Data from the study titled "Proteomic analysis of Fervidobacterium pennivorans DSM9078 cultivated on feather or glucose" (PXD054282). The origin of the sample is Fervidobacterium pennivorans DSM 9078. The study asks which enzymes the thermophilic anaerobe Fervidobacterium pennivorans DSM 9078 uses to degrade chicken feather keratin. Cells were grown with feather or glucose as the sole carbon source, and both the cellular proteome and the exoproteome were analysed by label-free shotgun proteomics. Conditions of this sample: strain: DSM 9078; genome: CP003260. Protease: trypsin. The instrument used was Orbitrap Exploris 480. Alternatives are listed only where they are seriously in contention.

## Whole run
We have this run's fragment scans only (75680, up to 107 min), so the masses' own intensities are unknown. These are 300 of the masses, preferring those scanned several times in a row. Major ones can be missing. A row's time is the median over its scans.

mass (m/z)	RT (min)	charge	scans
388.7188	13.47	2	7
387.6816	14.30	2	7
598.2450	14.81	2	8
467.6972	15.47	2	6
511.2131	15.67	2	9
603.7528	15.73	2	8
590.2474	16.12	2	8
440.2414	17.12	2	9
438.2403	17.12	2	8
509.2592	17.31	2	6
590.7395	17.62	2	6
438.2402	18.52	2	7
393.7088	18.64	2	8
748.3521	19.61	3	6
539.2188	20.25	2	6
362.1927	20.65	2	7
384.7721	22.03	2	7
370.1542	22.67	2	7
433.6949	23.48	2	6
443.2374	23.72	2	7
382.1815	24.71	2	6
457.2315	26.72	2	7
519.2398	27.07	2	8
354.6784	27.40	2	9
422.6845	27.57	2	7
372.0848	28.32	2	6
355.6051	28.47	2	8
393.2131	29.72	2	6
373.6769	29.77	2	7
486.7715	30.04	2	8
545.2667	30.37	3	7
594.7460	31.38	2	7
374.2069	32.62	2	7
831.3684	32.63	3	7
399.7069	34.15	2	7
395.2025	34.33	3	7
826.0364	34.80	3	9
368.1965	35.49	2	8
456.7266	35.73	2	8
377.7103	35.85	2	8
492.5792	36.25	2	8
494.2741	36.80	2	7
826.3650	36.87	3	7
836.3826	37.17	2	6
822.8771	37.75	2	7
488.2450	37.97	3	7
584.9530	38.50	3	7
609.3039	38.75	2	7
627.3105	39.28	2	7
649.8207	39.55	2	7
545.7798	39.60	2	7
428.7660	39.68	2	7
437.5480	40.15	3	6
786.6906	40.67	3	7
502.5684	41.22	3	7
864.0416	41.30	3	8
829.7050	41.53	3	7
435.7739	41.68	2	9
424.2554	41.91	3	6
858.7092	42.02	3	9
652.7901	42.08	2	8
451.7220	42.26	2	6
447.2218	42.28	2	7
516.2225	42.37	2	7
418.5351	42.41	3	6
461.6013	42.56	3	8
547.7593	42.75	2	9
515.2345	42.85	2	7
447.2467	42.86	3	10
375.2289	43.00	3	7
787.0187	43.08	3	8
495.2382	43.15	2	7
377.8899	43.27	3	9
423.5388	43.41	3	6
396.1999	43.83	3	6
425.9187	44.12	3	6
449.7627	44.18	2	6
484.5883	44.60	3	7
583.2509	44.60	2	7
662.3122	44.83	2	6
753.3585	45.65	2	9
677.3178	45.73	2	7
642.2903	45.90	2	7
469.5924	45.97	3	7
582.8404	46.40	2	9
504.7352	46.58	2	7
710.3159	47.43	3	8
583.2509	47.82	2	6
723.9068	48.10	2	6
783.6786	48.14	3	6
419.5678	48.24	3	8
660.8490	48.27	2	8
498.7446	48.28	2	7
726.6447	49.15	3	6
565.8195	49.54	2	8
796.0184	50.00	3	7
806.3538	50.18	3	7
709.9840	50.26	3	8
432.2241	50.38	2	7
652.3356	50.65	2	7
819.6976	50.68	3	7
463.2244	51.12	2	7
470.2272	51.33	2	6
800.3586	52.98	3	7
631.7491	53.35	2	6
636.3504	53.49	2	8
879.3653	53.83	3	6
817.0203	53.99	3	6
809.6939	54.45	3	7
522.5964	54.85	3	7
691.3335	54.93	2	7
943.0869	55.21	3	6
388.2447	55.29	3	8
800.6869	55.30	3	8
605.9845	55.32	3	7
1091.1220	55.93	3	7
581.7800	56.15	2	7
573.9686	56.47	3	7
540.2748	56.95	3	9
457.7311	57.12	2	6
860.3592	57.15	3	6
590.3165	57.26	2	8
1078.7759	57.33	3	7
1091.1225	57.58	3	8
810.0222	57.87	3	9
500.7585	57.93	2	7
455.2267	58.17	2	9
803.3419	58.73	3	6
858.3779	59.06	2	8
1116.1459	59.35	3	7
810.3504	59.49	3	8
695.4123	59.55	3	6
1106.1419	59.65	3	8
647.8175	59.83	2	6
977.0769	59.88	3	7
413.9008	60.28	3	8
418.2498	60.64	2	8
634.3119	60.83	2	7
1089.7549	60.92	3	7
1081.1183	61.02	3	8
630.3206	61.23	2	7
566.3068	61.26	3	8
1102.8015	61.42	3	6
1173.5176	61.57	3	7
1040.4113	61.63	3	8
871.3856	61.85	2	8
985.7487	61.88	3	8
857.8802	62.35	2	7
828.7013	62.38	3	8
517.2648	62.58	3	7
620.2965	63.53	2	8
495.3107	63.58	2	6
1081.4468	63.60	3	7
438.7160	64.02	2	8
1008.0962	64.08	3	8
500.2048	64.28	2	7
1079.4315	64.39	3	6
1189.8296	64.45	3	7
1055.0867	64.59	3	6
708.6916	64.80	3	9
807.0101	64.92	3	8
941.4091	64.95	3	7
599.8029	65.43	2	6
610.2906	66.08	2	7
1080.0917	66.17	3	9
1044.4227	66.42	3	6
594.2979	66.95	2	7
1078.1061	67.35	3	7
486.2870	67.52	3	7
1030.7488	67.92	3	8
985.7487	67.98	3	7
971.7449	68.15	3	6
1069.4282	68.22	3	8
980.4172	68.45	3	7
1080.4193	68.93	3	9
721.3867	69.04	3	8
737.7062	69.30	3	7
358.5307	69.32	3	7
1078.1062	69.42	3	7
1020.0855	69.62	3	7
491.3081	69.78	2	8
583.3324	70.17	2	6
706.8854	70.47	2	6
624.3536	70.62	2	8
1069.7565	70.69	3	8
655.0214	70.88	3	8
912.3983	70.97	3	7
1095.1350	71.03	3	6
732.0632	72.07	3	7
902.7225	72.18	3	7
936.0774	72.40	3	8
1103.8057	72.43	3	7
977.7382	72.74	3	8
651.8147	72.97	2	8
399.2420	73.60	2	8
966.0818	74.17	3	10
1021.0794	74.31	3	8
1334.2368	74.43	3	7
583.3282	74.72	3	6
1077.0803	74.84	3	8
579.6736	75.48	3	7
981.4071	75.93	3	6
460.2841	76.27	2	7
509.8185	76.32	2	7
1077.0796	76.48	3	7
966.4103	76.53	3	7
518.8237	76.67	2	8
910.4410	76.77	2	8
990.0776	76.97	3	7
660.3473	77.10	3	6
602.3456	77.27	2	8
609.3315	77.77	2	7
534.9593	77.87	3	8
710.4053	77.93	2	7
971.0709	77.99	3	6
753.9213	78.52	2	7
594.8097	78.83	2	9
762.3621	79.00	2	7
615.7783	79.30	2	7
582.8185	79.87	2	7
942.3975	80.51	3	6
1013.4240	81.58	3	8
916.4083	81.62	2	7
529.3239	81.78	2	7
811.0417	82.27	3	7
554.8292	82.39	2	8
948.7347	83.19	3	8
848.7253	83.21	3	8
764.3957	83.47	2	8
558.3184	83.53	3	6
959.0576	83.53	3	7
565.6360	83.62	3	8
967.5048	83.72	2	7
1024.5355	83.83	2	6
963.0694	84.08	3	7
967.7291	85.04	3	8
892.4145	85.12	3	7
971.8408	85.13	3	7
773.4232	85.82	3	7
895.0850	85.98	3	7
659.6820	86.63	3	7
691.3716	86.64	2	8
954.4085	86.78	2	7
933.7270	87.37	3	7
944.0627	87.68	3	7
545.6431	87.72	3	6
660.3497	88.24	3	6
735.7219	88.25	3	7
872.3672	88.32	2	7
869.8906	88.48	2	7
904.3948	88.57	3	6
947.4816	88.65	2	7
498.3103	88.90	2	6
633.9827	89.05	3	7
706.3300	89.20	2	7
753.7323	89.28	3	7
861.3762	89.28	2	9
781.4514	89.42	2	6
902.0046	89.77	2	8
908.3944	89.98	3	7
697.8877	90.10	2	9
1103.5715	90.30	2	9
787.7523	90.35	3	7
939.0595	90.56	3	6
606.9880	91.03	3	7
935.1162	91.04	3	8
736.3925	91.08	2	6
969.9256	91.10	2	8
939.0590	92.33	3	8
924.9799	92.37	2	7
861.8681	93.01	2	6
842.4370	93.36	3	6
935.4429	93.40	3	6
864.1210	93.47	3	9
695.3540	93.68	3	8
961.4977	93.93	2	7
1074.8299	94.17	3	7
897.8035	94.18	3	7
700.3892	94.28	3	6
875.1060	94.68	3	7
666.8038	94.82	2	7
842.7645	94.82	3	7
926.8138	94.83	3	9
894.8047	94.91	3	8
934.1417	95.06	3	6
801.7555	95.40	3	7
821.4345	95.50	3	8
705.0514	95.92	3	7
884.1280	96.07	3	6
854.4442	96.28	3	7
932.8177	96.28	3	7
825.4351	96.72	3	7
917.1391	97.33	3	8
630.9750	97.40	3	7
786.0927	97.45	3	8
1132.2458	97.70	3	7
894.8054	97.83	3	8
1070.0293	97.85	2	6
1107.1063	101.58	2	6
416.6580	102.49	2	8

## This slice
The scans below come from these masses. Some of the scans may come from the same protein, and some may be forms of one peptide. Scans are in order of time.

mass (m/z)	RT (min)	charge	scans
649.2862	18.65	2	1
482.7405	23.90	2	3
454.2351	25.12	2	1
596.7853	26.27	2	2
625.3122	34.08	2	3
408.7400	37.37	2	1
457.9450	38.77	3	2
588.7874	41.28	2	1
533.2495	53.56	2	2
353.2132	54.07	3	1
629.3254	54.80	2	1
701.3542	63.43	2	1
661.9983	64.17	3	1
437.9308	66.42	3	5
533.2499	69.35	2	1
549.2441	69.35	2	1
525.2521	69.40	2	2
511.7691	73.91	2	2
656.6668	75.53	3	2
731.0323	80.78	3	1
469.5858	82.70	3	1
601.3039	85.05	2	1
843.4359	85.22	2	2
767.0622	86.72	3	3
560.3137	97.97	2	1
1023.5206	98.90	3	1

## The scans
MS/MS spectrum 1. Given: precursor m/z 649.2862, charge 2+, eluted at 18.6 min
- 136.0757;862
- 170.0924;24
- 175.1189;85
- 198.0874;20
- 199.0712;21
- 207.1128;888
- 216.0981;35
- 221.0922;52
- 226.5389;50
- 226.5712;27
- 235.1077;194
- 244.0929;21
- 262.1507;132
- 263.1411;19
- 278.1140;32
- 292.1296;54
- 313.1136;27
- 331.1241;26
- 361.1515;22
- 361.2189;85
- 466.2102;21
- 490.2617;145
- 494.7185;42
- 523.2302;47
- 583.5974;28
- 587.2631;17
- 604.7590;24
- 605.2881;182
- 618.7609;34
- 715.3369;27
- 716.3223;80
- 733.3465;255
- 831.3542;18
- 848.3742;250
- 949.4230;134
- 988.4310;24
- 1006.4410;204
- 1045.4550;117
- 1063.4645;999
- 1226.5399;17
Possible peptides:
* AYGGTDQDEVSR (confidence 0.99)
Interpreted peaks:
1063.4645 → y10
207.1128 → a2
136.0757 → imm. Y
733.3465 → y6
848.3742 → y7
1006.4410 → y9
235.1077 → b2
605.2881 → y5
490.2617 → y4
949.4230 → y8
262.1507 → y2
1045.4550 → y10-H2O
175.1189 → y1
361.2189 → y3
716.3223 → y6-NH3
292.1296 → b3
221.0922 → int YG
523.2302 → y10-H2O++
494.7185 → y9-H2O++
216.0981 → int GGT
278.1140 → int YGG
715.3369 → y6-H2O
331.1241 → int GGTD
988.4310 → y9-H2O
604.7590 → y11-H2O++
244.0929 → int DQ
466.2102 → y8-H2O++
198.0874 → int GGT-H2O
831.3542 → y7-NH3

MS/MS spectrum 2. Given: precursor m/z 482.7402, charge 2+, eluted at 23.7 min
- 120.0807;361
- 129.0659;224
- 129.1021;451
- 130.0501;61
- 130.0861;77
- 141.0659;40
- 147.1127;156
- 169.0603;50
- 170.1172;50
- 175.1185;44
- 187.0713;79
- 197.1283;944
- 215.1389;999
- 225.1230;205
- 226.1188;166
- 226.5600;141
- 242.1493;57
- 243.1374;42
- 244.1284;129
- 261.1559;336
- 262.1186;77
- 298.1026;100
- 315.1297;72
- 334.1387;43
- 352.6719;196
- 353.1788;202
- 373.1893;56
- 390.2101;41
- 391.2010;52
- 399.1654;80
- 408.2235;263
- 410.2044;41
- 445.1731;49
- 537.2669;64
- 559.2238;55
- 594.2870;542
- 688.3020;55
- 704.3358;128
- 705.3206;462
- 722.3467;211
Possible peptides:
* EIQGEFNK (confidence 0.99)
Interpreted peaks:
215.1389 → a2
594.2870 → y5
705.3206 → y6-NH3
129.1021 → y1-H2O
120.0807 → imm. F
261.1559 → y2
408.2235 → y3
722.3467 → y6
225.1230 → b2-H2O
353.1788 → b3-H2O
352.6719 → y6-H2O++
147.1127 → y1
244.1284 → y2-NH3
187.0713 → int GE
130.0861 → y1-NH3
262.1186 → int FN
315.1297 → int QGE
537.2669 → y4
242.1493 → int IQ
391.2010 → y3-NH3
169.0603 → int GE-H2O
334.1387 → int GEF
243.1374 → b2
410.2044 → b4-H2O

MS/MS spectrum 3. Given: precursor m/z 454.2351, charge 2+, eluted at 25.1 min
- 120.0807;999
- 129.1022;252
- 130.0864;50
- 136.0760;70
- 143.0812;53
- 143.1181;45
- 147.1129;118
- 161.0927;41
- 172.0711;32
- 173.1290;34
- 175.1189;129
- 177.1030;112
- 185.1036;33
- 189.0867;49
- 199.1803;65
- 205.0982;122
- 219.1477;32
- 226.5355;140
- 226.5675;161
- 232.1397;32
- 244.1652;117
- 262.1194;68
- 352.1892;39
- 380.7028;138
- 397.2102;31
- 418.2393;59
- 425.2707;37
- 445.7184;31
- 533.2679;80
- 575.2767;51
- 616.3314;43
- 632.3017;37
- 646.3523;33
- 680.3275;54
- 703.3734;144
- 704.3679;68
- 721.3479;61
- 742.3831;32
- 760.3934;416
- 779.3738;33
Possible peptides:
* FGGLDRDK (confidence 0.99)
Interpreted peaks:
120.0807 → imm. F
760.3934 → y7
129.1022 → y1-H2O
703.3734 → y6
380.7028 → y7++
205.0982 → b2
147.1129 → y1
177.1030 → a2
533.2679 → y4
262.1194 → b3
418.2393 → y3
130.0864 → y1-NH3
352.1892 → y6++
646.3523 → y5
742.3831 → y7-H2O
445.7184 → precursor-NH3++

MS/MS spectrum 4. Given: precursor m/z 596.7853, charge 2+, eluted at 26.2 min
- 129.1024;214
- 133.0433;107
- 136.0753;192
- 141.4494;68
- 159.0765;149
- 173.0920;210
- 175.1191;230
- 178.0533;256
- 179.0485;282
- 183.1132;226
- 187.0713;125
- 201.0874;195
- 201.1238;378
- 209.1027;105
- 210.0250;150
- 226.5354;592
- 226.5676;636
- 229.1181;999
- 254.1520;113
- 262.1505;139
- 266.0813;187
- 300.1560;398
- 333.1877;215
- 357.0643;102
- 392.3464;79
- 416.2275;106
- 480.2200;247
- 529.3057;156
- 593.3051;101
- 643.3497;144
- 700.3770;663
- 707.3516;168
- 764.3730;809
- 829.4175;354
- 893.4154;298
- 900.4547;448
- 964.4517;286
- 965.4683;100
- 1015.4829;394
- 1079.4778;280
Possible peptides:
* LDAEGNIM[+15.9949]ASR (confidence 0.99)
Interpreted peaks:
229.1181 → b2
764.3730 → y7
700.3770 → y7-CH4SO
900.4547 → y9-CH4SO
300.1560 → b3
1015.4829 → y10-CH4SO
201.1238 → a2
829.4175 → y8-CH4SO
893.4154 → y8
964.4517 → y9
1079.4778 → y10
480.2200 → y4
175.1191 → y1
333.1877 → y3
173.0920 → int AE-CO
201.0874 → int AE
707.3516 → y6
529.3057 → y5-CH4SO
159.0765 → int AS
643.3497 → y6-CH4SO
262.1505 → y2
187.0713 → int DA
416.2275 → y4-CH4SO
593.3051 → y5

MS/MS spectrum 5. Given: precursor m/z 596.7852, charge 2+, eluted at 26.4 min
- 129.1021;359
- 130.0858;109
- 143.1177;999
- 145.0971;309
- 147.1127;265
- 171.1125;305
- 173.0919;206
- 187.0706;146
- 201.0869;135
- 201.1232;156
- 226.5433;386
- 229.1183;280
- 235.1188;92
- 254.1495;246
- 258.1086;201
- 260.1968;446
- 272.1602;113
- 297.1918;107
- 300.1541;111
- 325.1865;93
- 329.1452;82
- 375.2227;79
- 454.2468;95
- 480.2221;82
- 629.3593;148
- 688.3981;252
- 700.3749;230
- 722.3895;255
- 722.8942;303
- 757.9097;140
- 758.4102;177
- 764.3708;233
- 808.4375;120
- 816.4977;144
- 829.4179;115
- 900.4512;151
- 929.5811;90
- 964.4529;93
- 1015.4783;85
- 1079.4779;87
Same precursor as scan 4 and at about the same time. Recurring here: that scan's b2, b3, y4, y7, y9 and y10.
Possible peptides:
* LDAEGNIM[+15.9949]ASR (confidence 0.90)
Interpreted peaks:
229.1183 → b2
764.3708 → y7
700.3749 → y7-CH4SO
201.1232 → a2
900.4512 → y9-CH4SO
829.4179 → y8-CH4SO
272.1602 → a3
300.1541 → b3
964.4529 → y9
1079.4779 → y10
1015.4783 → y10-CH4SO
480.2221 → y4

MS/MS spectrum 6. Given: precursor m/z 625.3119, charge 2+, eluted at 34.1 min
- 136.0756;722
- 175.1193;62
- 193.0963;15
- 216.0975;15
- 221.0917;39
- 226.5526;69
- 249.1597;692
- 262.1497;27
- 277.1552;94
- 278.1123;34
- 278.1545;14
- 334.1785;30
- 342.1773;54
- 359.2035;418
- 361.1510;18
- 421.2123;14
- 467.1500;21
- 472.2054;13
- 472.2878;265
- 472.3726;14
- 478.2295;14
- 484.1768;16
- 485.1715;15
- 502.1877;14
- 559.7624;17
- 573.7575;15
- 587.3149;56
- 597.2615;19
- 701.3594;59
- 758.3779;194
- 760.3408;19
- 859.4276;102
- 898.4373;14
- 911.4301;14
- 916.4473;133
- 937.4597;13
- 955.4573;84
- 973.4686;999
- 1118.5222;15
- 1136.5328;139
Possible peptides:
* LYGGTGNDIPSR (confidence 0.99)
Interpreted peaks:
973.4686 → y10
136.0756 → imm. Y
249.1597 → a2
359.2035 → y3
472.2878 → y4
758.3779 → y7
1136.5328 → y11
916.4473 → y9
859.4276 → y8
277.1552 → b2
955.4573 → y10-H2O
175.1193 → y1
701.3594 → y6
587.3149 → y5
342.1773 → y3-NH3
221.0917 → int YG
278.1123 → int YGG
334.1785 → b3
262.1497 → y2
559.7624 → y11-H2O++
1118.5222 → y11-H2O
193.0963 → int YG-CO
216.0975 → int GGT
421.2123 → y8-H2O++
898.4373 → y9-H2O
478.2295 → y10-H2O++

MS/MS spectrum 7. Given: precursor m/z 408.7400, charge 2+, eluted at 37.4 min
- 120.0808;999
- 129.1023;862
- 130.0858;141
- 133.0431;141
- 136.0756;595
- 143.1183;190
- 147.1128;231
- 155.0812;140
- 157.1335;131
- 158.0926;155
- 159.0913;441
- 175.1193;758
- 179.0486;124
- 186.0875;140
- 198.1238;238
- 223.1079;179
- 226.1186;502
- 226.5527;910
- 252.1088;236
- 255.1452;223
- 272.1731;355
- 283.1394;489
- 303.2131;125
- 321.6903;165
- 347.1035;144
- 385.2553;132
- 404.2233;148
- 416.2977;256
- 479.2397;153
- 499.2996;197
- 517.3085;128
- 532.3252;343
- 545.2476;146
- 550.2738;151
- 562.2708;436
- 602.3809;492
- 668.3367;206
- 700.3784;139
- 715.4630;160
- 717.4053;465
Possible peptides: none found

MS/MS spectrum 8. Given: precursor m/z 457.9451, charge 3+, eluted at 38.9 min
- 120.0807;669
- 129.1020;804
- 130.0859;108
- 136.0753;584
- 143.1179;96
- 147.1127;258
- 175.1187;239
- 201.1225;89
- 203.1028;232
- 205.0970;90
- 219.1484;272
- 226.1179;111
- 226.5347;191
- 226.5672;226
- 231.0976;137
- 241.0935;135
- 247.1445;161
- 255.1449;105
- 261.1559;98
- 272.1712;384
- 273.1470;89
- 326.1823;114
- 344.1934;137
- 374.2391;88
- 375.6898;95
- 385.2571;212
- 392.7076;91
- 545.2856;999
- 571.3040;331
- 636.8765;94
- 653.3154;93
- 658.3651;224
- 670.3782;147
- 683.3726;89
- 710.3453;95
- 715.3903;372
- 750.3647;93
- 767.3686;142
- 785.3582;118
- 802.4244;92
Possible peptides:
* VSKDLKDIVLNK (confidence 0.90)
Interpreted peaks:
129.1020 → y1-H2O
147.1127 → y1
130.0859 → y1-NH3
261.1559 → y2
636.8765 → y11++
374.2391 → y3

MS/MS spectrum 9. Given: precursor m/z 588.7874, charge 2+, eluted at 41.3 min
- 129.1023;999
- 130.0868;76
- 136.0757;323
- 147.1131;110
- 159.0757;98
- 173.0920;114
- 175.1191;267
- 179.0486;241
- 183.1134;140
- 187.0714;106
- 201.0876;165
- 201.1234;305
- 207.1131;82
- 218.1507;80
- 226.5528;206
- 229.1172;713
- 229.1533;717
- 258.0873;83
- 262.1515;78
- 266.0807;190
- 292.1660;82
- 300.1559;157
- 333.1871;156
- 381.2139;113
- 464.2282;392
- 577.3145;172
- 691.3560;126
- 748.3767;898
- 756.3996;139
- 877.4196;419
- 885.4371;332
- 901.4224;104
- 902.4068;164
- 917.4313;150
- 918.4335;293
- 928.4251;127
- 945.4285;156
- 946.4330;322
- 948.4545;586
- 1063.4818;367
Relative to scan 5, this peptide measures about 16.00 Da lighter. Shared peaks include that scan's b2 and b3. Moved by the same mass: that scan's y4 to 464.2282, y7 to 748.3767, y9 to 948.4545, y10 to 1063.4818.
Possible peptides:
* LDAEGNIMASR (confidence 0.99)
Interpreted peaks:
748.3767 → y7
229.1172 → b2
948.4545 → y9
877.4196 → y8
464.2282 → y4
1063.4818 → y10
201.1234 → a2
175.1191 → y1
577.3145 → y5
201.0876 → int AE
300.1559 → b3
333.1871 → y3
691.3560 → y6
173.0920 → int AE-CO
187.0714 → int DA
159.0757 → int AS
262.1515 → y2

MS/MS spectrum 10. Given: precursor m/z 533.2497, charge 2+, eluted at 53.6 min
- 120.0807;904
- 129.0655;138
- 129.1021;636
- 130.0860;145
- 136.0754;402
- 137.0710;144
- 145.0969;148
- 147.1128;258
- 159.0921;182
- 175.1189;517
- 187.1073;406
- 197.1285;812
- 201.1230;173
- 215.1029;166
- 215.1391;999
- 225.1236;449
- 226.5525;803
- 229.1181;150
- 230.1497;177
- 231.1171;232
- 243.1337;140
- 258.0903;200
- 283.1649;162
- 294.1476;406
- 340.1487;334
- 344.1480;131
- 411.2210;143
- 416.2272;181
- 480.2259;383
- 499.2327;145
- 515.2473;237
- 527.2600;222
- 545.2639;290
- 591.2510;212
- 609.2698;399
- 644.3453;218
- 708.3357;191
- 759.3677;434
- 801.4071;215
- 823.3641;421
Possible peptides:
* ELDVEWM[+15.9949]K (confidence 0.99)
Interpreted peaks:
215.1391 → a2
129.1021 → y1-H2O
225.1236 → b2-H2O
759.3677 → y6-CH4SO
823.3641 → y6
294.1476 → y2
609.2698 → y4
480.2259 → y3
340.1487 → b3-H2O
147.1128 → y1
708.3357 → y5
159.0921 → imm. W
416.2272 → y3-CH4SO
230.1497 → y2-CH4SO
130.0860 → y1-NH3
243.1337 → b2

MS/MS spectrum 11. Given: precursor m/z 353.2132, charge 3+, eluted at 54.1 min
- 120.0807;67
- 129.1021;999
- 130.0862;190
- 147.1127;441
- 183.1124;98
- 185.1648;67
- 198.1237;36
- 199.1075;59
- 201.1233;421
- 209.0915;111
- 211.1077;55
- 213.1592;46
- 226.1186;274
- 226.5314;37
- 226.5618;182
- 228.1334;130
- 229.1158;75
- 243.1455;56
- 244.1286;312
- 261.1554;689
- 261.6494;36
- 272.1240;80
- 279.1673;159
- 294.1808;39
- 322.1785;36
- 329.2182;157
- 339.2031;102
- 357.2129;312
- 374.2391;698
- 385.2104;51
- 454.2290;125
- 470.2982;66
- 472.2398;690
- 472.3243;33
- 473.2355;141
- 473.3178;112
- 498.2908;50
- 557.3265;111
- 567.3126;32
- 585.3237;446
Against scan 8, the neutral mass is about 314.20 Da lighter. Shared peaks include scan 8's y1, y2 and y3.
Possible peptides:
* DLKDIVLNK (confidence 0.99)
Interpreted peaks:
129.1021 → y1-H2O
374.2391 → y3
472.2398 → b4
261.1554 → y2
585.3237 → b5
147.1127 → y1
201.1233 → a2
357.2129 → b3
244.1286 → y2-NH3
130.0862 → y1-NH3
329.2182 → a3
228.1334 → int LN
454.2290 → b4-H2O
557.3265 → a5
339.2031 → b3-H2O
229.1158 → b2
185.1648 → int IV-CO
470.2982 → int LKDI
243.1455 → y2-H2O
211.1077 → b2-H2O
213.1592 → int IV
567.3126 → b5-H2O

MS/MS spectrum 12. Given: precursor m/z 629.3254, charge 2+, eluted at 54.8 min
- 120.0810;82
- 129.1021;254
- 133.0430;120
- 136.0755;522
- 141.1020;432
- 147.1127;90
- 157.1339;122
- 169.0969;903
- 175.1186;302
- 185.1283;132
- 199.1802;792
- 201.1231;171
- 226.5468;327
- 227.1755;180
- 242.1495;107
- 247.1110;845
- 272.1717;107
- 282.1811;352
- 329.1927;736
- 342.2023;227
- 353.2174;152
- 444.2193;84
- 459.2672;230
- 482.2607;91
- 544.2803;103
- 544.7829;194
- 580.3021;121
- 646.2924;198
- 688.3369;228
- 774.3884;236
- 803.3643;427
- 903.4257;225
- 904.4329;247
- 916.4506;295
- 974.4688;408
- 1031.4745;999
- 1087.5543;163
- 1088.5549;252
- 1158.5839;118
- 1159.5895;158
Possible peptides:
* LIDIDNDGNLR (confidence 0.99)
Interpreted peaks:
1031.4745 → y9
199.1802 → a2
803.3643 → y7
175.1186 → y1
916.4506 → y8
459.2672 → y4
688.3369 → y6
342.2023 → b3
227.1755 → b2

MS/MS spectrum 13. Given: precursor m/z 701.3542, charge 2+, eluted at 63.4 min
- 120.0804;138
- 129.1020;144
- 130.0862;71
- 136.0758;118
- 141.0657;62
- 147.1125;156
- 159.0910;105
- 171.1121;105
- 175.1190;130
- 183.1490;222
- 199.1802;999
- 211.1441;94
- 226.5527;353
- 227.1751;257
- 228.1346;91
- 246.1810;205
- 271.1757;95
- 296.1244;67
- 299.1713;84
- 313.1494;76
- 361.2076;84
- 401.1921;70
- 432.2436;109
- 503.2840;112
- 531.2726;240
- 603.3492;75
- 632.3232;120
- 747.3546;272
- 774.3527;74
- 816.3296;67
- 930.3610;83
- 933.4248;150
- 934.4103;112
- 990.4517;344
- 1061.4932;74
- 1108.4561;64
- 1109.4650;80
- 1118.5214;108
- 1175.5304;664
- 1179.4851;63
Possible peptides:
* LLGGAGWDEAADVK (confidence 0.99)
Interpreted peaks:
199.1802 → a2
1175.5304 → y12
990.4517 → y9
747.3546 → y7
227.1751 → b2
246.1810 → y2
147.1125 → y1
933.4248 → y8
129.1020 → y1-H2O
632.3232 → y6
503.2840 → y5
432.2436 → y4
159.0910 → imm. W
171.1121 → int LG
228.1346 → int LGG
361.2076 → y3
299.1713 → int LGGA
1061.4932 → y10
130.0862 → y1-NH3

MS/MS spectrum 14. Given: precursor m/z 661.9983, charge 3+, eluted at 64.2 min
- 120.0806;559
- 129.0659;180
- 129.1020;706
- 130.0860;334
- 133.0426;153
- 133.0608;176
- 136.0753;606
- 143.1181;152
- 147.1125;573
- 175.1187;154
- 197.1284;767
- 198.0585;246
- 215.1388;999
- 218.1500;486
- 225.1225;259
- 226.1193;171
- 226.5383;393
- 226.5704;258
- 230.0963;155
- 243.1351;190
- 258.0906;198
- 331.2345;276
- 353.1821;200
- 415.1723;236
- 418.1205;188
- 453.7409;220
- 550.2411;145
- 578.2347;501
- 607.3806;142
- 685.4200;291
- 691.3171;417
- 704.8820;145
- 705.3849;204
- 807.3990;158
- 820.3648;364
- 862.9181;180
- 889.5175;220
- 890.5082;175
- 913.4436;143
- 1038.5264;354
Possible peptides:
* EIQGEFNKGGW[+15.9949]DYLLAK (confidence 0.35)
Interpreted peaks:
215.1388 → a2
129.1020 → y1-H2O
136.0753 → imm. Y
147.1125 → y1
120.0806 → imm. F
218.1500 → y2
1038.5264 → y9
130.0860 → y1-NH3
331.2345 → y3
225.1225 → b2-H2O
453.7409 → y7-H2O++
705.3849 → y6-NH3
353.1821 → b3-H2O
243.1351 → b2
862.9181 → y15-NH3++
807.3990 → y14++
607.3806 → y5

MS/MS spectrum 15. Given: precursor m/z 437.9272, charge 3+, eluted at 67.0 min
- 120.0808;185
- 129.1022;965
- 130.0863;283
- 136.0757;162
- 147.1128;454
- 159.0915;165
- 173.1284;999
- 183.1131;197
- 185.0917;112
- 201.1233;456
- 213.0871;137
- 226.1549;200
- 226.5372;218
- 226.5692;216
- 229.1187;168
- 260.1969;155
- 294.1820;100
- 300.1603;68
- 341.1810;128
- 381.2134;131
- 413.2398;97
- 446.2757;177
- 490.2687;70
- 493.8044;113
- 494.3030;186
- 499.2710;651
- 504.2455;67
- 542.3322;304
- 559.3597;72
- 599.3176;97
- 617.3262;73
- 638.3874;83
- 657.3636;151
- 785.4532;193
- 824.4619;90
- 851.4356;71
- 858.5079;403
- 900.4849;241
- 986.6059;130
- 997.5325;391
Possible peptides:
* IDPKGEIIWLK (confidence 0.99)
Interpreted peaks:
129.1022 → y1-H2O
201.1233 → a2
147.1128 → y1
858.5079 → y7
542.3322 → y9++
130.0863 → y1-NH3
446.2757 → y3
229.1187 → b2
159.0915 → imm. W
260.1969 → y2
986.6059 → y8
341.1810 → int DPK
493.8044 → y8++
413.2398 → int GEII
638.3874 → int PKGEII
559.3597 → y4

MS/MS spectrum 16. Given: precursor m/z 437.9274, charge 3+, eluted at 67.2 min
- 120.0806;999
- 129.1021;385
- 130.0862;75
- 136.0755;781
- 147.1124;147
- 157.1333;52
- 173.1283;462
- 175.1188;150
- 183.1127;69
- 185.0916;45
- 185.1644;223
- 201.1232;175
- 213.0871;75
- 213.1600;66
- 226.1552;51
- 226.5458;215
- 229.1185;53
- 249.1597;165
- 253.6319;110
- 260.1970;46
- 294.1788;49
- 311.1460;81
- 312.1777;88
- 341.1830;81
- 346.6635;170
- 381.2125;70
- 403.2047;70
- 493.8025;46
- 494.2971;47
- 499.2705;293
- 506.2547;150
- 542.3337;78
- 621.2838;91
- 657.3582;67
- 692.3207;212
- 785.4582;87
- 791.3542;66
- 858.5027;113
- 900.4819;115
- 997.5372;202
Same precursor as scan 15 and at about the same time. Recurring here: scan 15's b2, y1, y2, y7, y8++ and y9++.
Possible peptides:
* IDPKGEIIWLK (confidence 0.90)
Interpreted peaks:
129.1021 → y1-H2O
201.1232 → a2
147.1124 → y1
858.5027 → y7
542.3337 → y9++
130.0862 → y1-NH3
229.1185 → b2
260.1970 → y2
493.8025 → y8++

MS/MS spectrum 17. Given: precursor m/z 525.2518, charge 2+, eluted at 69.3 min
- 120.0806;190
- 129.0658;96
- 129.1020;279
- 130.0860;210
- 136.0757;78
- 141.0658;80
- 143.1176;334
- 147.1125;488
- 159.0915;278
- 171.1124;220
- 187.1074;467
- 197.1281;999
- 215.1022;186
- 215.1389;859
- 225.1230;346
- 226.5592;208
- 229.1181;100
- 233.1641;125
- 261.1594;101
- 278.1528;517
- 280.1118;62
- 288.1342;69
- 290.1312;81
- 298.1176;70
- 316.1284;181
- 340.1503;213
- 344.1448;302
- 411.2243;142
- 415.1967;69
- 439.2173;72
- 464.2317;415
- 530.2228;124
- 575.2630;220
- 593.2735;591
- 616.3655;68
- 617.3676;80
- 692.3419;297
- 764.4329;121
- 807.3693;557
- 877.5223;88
Compared with scan 10, the neutral mass is about 16.00 Da lighter. Recurring here: that scan's y1. Shifted by that mass: that scan's y2 to 278.1528, y3 to 464.2317, y4 to 593.2735, y5 to 692.3419, y6 to 807.3693.
Possible peptides:
* ELDVEWMK (confidence 0.99)
Interpreted peaks:
215.1389 → a2
593.2735 → y4
807.3693 → y6
278.1528 → y2
147.1125 → y1
187.1074 → int DV-CO
464.2317 → y3
225.1230 → b2-H2O
344.1448 → int DVE
692.3419 → y5
129.1020 → y1-H2O
159.0915 → imm. W
575.2630 → y4-H2O
340.1503 → b3-H2O
130.0860 → y1-NH3
215.1022 → int DV
316.1284 → int EW
530.2228 → int DVEW
229.1181 → int LD
439.2173 → b4-H2O
298.1176 → int EW-H2O
415.1967 → int VEW
288.1342 → y4-H2O++

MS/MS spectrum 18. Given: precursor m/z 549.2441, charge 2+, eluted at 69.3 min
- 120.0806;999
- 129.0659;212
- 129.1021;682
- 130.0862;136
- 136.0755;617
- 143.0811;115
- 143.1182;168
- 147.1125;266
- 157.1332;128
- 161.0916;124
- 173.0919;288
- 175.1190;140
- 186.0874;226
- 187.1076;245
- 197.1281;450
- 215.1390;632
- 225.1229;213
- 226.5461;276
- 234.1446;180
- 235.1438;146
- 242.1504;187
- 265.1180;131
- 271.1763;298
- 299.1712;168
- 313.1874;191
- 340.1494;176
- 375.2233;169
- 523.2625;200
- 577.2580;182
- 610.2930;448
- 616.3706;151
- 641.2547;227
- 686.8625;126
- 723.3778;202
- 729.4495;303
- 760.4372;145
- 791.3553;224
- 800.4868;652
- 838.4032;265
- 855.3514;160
Possible peptides:
* ELDVEW[+31.9898]M[+15.9949]K (confidence 0.40)
Interpreted peaks:
129.1021 → y1-H2O
215.1390 → a2
147.1125 → y1
641.2547 → y4
791.3553 → y6-CH4SO
225.1229 → b2-H2O
577.2580 → y4-CH4SO
340.1494 → b3-H2O
855.3514 → y6
130.0862 → y1-NH3

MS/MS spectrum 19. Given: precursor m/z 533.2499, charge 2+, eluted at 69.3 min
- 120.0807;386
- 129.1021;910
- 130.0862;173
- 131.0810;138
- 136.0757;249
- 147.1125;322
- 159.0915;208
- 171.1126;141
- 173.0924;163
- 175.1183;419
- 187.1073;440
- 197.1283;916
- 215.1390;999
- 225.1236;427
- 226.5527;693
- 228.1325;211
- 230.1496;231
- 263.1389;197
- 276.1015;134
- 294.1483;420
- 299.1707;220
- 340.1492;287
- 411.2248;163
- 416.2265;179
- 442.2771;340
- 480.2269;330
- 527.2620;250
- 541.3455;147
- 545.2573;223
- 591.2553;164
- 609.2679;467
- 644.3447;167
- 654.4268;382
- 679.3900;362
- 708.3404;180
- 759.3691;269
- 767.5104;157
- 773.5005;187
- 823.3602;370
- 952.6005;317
The same precursor as scan 10, but 16 min later. Recurring here: scan 10's y1, y2, y3, y4, y5 and y6.
Possible peptides:
* ELDVEWM[+15.9949]K (confidence 0.99)
Interpreted peaks:
215.1390 → a2
129.1021 → y1-H2O
609.2679 → y4
225.1236 → b2-H2O
294.1483 → y2
823.3602 → y6
480.2269 → y3
147.1125 → y1
340.1492 → b3-H2O
759.3691 → y6-CH4SO
230.1496 → y2-CH4SO
159.0915 → imm. W
708.3404 → y5
416.2265 → y3-CH4SO
130.0862 → y1-NH3
591.2553 → y4-H2O
Likely co-fragmented peptide: IGGAILVPGIR (2+, m/z 533.34): b2 171.1126, y1 175.1183, b3 228.1325, b4 299.1707, y4 442.2771, y5 541.3455, y6 654.4268, y7 767.5104

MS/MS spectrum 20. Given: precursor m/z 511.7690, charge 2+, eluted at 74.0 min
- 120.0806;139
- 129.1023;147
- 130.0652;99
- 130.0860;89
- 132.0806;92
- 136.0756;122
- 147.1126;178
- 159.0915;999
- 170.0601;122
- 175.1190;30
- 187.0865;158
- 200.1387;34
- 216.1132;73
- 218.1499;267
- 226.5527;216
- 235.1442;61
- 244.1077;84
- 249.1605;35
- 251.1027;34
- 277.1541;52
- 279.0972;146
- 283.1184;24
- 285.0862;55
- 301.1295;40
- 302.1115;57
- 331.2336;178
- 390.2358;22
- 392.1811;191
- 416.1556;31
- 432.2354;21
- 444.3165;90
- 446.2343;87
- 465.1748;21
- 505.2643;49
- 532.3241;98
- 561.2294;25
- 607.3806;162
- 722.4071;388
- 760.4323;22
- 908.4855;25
Possible peptides:
* GGWDYLLAK (confidence 0.99)
Interpreted peaks:
159.0915 → imm. W
722.4071 → y6
218.1499 → y2
392.1811 → int DYL
147.1126 → y1
331.2336 → y3
607.3806 → y5
129.1023 → y1-H2O
279.0972 → int DY
136.0756 → imm. Y
444.3165 → y4
130.0860 → y1-NH3
446.2343 → y7-NH3++
244.1077 → int GW
216.1132 → int GW-CO
302.1115 → int WD
277.1541 → int YL
505.2643 → int DYLL
301.1295 → b3
249.1605 → int YL-CO
200.1387 → y2-H2O
251.1027 → int DY-CO
416.1556 → b4
908.4855 → y7
283.1184 → b3-H2O
390.2358 → int YLL
465.1748 → int WDY

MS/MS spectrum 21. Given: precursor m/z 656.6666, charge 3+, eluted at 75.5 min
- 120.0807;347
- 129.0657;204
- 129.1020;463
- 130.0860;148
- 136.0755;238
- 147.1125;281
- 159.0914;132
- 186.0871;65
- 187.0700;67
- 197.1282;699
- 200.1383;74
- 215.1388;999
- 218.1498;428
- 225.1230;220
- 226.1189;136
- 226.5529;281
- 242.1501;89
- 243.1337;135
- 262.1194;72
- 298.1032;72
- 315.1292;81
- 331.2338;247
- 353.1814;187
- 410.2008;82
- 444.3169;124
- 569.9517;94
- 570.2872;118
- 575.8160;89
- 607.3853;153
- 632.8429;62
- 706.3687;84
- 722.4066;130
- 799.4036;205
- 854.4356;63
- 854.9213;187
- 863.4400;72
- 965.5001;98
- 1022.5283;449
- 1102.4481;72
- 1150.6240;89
Against scan 20, the neutral mass is about 945.45 Da heavier. Shared peaks include that scan's y1, y2, y3, y4, y5 and y6.
Possible peptides:
* EIQGEFNKGGWDYLLAK (confidence 0.99)
Interpreted peaks:
215.1388 → a2
129.1020 → y1-H2O
1022.5283 → y9
218.1498 → y2
120.0807 → imm. F
147.1125 → y1
331.2338 → y3
136.0755 → imm. Y
225.1230 → b2-H2O
799.4036 → y14++
353.1814 → b3-H2O
854.9213 → y15-NH3++
607.3853 → y5
130.0860 → y1-NH3
243.1337 → b2
159.0914 → imm. W
722.4066 → y6
444.3169 → y4
965.5001 → y8
242.1501 → int IQ
1150.6240 → y10
575.8160 → y10++
706.3687 → y12++
410.2008 → b4-H2O
315.1292 → int QGE
200.1383 → y2-H2O
863.4400 → y15++
262.1194 → int FN
187.0700 → int GE
186.0871 → int QG
632.8429 → y11++

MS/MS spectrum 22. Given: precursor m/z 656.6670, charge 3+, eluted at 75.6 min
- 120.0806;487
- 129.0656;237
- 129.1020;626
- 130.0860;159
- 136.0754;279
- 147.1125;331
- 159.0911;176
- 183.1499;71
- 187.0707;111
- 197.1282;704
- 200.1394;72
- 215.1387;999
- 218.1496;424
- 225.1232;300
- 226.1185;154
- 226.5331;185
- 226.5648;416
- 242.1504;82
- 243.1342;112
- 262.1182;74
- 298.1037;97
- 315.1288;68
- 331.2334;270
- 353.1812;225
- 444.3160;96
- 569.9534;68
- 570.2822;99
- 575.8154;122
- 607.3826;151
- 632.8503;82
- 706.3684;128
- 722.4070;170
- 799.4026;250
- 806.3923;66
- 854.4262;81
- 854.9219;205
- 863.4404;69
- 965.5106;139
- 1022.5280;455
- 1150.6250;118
The same precursor as scan 21 and at about the same time. Shared peaks include scan 21's y5, y6, y8, y9, y10, y10++, y12++ and y14++.
Possible peptides:
* EIQGEFNKGGWDYLLAK (confidence 0.99)
Interpreted peaks:
215.1387 → a2
129.1020 → y1-H2O
120.0806 → imm. F
1022.5280 → y9
218.1496 → y2
147.1125 → y1
225.1232 → b2-H2O
136.0754 → imm. Y
331.2334 → y3
799.4026 → y14++
353.1812 → b3-H2O
854.9219 → y15-NH3++
159.0911 → imm. W
722.4070 → y6
130.0860 → y1-NH3
607.3826 → y5
965.5106 → y8
706.3684 → y12++
575.8154 → y10++
1150.6250 → y10
243.1342 → b2
187.0707 → int GE
444.3160 → y4
242.1504 → int IQ
854.4262 → y15-H2O++
262.1182 → int FN
200.1394 → y2-H2O
315.1288 → int QGE

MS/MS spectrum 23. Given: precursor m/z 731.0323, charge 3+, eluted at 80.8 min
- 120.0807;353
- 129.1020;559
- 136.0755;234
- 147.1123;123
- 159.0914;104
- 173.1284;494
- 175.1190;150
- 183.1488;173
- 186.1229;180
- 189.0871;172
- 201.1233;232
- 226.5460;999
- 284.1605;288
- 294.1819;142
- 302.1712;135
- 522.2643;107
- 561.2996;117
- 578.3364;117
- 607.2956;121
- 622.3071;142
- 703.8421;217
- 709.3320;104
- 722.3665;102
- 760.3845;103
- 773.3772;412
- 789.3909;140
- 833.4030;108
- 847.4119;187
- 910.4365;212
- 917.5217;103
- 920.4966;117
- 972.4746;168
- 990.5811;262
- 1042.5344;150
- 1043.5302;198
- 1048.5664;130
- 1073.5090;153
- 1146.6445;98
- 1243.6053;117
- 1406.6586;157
Possible peptides:
* SLEGNIPYNHGTSDIWLFK (confidence 0.60)
Interpreted peaks:
129.1020 → y1-H2O
173.1284 → a2
120.0807 → imm. F
136.0755 → imm. Y
201.1233 → b2
1043.5302 → y18-H2O++
294.1819 → y2
789.3909 → y13++
302.1712 → a3
1048.5664 → y9-H2O
147.1123 → y1
159.0914 → imm. W

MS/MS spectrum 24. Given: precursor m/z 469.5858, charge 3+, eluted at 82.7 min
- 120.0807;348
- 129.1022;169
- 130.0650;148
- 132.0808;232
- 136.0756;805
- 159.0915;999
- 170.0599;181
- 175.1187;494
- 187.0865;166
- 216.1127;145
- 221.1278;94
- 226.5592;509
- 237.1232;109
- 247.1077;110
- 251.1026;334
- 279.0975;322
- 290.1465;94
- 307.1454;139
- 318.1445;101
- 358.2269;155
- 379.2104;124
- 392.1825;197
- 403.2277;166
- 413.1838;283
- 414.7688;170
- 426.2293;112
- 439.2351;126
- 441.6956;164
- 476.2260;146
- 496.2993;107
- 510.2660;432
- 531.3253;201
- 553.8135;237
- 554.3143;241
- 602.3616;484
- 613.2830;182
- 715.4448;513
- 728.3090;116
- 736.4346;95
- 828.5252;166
Against scan 20, the neutral mass is about 384.21 Da heavier. Moved by the same mass: scan 20's y1 to 531.3253 (y4 here), y2 to 602.3616 (y5 here), y3 to 715.4448 (y6 here), y4 to 828.5252 (y7 here).
Possible peptides:
* GGWDYLLAKLDR (confidence 0.99)
Interpreted peaks:
159.0915 → imm. W
136.0756 → imm. Y
715.4448 → y6
175.1187 → y1
602.3616 → y5
251.1026 → int DY-CO
279.0975 → int DY
554.3143 → y9++ isotope
553.8135 → y9++
531.3253 → y4
392.1825 → int DYL
414.7688 → y7++
403.2277 → y3
828.5252 → y7
358.2269 → y6++
496.2993 → y8++
290.1465 → y2

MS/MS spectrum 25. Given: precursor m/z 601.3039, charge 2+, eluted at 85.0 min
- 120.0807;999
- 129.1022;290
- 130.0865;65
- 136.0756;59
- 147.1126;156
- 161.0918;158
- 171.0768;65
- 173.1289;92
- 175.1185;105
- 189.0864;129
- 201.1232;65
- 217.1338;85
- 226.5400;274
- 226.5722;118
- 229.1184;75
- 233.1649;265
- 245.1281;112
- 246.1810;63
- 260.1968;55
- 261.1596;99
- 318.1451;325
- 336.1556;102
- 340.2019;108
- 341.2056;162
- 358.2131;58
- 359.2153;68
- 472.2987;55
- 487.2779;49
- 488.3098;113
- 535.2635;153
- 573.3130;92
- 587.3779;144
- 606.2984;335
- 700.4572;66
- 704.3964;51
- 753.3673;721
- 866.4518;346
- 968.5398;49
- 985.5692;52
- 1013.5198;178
Possible peptides:
* TSFLFASWSR (confidence 0.99)
Interpreted peaks:
120.0807 → imm. F
753.3673 → y6
866.4518 → y7
606.2984 → y5
318.1451 → b3-H2O
1013.5198 → y8
161.0918 → a2
535.2635 → y4
189.0864 → b2
175.1185 → y1
336.1556 → b3
171.0768 → b2-H2O
Likely co-fragmented peptide: IFKVDTLGNNLVELVK (3+, m/z 601.35): y1 147.1126, y2 246.1810, b2 261.1596, y4 488.3098, y5 587.3779, y6 700.4572, b6 704.3964, y9 985.5692

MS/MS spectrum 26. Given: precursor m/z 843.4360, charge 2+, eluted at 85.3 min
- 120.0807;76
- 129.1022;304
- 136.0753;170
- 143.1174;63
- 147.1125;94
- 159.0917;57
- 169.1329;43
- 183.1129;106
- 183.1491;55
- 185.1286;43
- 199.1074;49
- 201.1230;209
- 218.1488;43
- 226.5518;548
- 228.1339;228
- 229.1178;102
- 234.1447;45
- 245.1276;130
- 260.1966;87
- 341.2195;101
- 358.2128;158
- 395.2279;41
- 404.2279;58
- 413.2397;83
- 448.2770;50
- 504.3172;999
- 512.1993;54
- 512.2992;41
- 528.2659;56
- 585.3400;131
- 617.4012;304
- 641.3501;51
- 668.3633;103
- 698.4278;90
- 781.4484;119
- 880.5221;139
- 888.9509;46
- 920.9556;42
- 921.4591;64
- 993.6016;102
Possible peptides:
* EVEDGYIVLGYTLSK (confidence 0.99)
Interpreted peaks:
129.1022 → y1-H2O
201.1230 → a2
136.0753 → imm. Y
880.5221 → y8
781.4484 → y7
668.3633 → y6
229.1178 → b2
993.6016 → y9
147.1125 → y1
512.1993 → b5-H2O
448.2770 → y4
234.1447 → y2

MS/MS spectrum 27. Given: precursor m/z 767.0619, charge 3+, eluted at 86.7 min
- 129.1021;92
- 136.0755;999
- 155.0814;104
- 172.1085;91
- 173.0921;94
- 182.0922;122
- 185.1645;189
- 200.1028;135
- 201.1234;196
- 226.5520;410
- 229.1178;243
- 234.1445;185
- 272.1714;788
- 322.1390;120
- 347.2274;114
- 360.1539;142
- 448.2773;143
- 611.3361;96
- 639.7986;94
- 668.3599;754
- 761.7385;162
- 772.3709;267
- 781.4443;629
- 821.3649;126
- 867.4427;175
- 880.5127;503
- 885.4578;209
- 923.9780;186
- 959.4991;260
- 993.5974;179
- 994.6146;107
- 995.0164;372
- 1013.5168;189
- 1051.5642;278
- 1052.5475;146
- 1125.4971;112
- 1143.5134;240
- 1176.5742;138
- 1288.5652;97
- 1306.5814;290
Relative to scan 26, this peptide measures about 613.31 Da heavier. Recurring here: scan 26's y2, y4, y6, y7, y8 and y9.
Possible peptides:
* EAADVKEVEDGYIVLGYTLSK (confidence 0.90)
Interpreted peaks:
136.0755 → imm. Y
668.3599 → y6
781.4443 → y7
880.5127 → y8
1306.5814 → b12
229.1178 → int EV
1143.5134 → b11
201.1234 → int LS
234.1445 → y2
993.5974 → y9
448.2773 → y4
322.1390 → int GYT
347.2274 → y3
1125.4971 → b11-H2O
1288.5652 → b12-H2O
611.3361 → y5
173.0921 → a2
129.1021 → y1-H2O

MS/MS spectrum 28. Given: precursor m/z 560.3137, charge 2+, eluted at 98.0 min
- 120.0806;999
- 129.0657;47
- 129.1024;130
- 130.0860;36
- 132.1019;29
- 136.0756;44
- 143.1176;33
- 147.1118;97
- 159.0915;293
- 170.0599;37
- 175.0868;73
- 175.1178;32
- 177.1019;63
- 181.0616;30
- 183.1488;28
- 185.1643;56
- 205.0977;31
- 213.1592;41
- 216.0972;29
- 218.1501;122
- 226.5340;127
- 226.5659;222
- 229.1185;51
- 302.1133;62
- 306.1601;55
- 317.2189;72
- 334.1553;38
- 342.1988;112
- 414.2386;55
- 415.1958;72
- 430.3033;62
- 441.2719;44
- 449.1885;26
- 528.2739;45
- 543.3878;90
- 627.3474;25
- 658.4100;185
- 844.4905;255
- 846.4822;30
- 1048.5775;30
Possible peptides:
* AGFWDILVAK (confidence 0.99)
Interpreted peaks:
120.0806 → imm. F
159.0915 → imm. W
844.4905 → y7
658.4100 → y6
129.1024 → y1-H2O
218.1501 → y2
147.1118 → y1
543.3878 → y5
415.1958 → int WDI
317.2189 → y3
177.1019 → int GF-CO
430.3033 → y4
302.1133 → int WD
185.1643 → int LV-CO
306.1601 → int FW-CO
414.2386 → y7-NH3++
229.1185 → int DI
129.0657 → b2
441.2719 → int DILV
213.1592 → int LV
334.1553 → int FW
130.0860 → y1-NH3
205.0977 → int GF
1048.5775 → y9

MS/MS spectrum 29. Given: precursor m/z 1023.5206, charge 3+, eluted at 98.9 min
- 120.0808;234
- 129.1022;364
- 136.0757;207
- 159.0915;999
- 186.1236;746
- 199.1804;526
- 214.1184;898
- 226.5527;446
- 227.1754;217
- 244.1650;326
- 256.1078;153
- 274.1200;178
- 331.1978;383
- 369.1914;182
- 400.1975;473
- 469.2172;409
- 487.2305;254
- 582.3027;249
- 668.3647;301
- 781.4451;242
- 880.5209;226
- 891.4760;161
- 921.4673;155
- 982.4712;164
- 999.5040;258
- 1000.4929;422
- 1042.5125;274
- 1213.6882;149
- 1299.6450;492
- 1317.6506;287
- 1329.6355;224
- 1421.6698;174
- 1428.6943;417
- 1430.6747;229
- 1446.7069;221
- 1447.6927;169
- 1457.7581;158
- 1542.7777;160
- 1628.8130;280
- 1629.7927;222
Relative to scan 27, this peptide measures about 769.38 Da heavier. Recurring here: that scan's y6, y7 and y8.
Possible peptides:
* LLGGAGWDEAADVKEVEDGYIVLGYTLSK (confidence 0.60)
Interpreted peaks:
159.0915 → imm. W
199.1804 → a2
129.1022 → y1-H2O
668.3647 → y6
781.4451 → y7
880.5209 → y8
227.1754 → b2
136.0757 → imm. Y
1421.6698 → y27++
1457.7581 → y13
1213.6882 → y11

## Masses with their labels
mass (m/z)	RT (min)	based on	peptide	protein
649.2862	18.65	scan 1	AYGGTDQDEVSR	Fibronectin type-III domain-containing protein (H9UEF3)
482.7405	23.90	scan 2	EIQGEFNK	Fibronectin type-III domain-containing protein (H9UEF3)
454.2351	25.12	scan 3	FGGLDRDK	Fibronectin type-III domain-containing protein (H9UEF3)
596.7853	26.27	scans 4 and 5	LDAEGNIM[+15.9949]ASR	Fibronectin type-III domain-containing protein (H9UEF3)
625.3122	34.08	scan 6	LYGGTGNDIPSR	Fibronectin type-III domain-containing protein (H9UEF3)
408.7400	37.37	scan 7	not assigned	-
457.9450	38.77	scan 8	VSKDLKDIVLNK	Fibronectin type-III domain-containing protein (H9UEF3)
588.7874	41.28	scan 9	LDAEGNIMASR	Fibronectin type-III domain-containing protein (H9UEF3)
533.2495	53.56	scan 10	ELDVEWM[+15.9949]K	Fibronectin type-III domain-containing protein (H9UEF3)
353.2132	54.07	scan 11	DLKDIVLNK	Fibronectin type-III domain-containing protein (H9UEF3)
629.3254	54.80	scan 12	LIDIDNDGNLR	Fibronectin type-III domain-containing protein (H9UEF3)
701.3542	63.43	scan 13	LLGGAGWDEAADVK	Fibronectin type-III domain-containing protein (H9UEF3)
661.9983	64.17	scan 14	EIQGEFNKGGW[+15.9949]DYLLAK (only a guess)	Fibronectin type-III domain-containing protein (H9UEF3), if the peptide is right
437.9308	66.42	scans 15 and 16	IDPKGEIIWLK	Fibronectin type-III domain-containing protein (H9UEF3)
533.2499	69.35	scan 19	ELDVEWM[+15.9949]K	Fibronectin type-III domain-containing protein (H9UEF3)
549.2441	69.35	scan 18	ELDVEW[+31.9898]M[+15.9949]K (only a guess)	Fibronectin type-III domain-containing protein (H9UEF3), if the peptide is right
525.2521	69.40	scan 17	ELDVEWMK	Fibronectin type-III domain-containing protein (H9UEF3)
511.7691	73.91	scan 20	GGWDYLLAK	Fibronectin type-III domain-containing protein (H9UEF3)
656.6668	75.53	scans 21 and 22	EIQGEFNKGGWDYLLAK	Fibronectin type-III domain-containing protein (H9UEF3)
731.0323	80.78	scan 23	SLEGNIPYNHGTSDIWLFK (uncertain)	Fibronectin type-III domain-containing protein (H9UEF3), if the peptide is right
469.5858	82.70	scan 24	GGWDYLLAKLDR	Fibronectin type-III domain-containing protein (H9UEF3)
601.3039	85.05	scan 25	TSFLFASWSR	DUF5723 domain-containing protein (H9UCQ4)
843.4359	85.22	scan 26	EVEDGYIVLGYTLSK	Fibronectin type-III domain-containing protein (H9UEF3)
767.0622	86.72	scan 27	EAADVKEVEDGYIVLGYTLSK	Fibronectin type-III domain-containing protein (H9UEF3)
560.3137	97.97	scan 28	AGFWDILVAK	Fibronectin type-III domain-containing protein (H9UEF3)
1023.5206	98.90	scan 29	LLGGAGWDEAADVKEVEDGYIVLGYTLSK (uncertain)	Fibronectin type-III domain-containing protein (H9UEF3), if the peptide is right

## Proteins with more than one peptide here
- Scans 1, 2, 3, 4, 5, 6, 8, 9, 10, 11, 12, 13, 15, 16, 17, 19, 20, 21, 22, 24, 26, 27 and 28: 17 peptides of Fibronectin type-III domain-containing protein (Ferpe_1845, H9UEF3). These scans cover residues 789-845, 854-865, 901-911, 913-920, 958-981, 1007-1027 and 1069-1079 of its 1131 residues. Scans 14, 18, 23 and 29 may belong here too.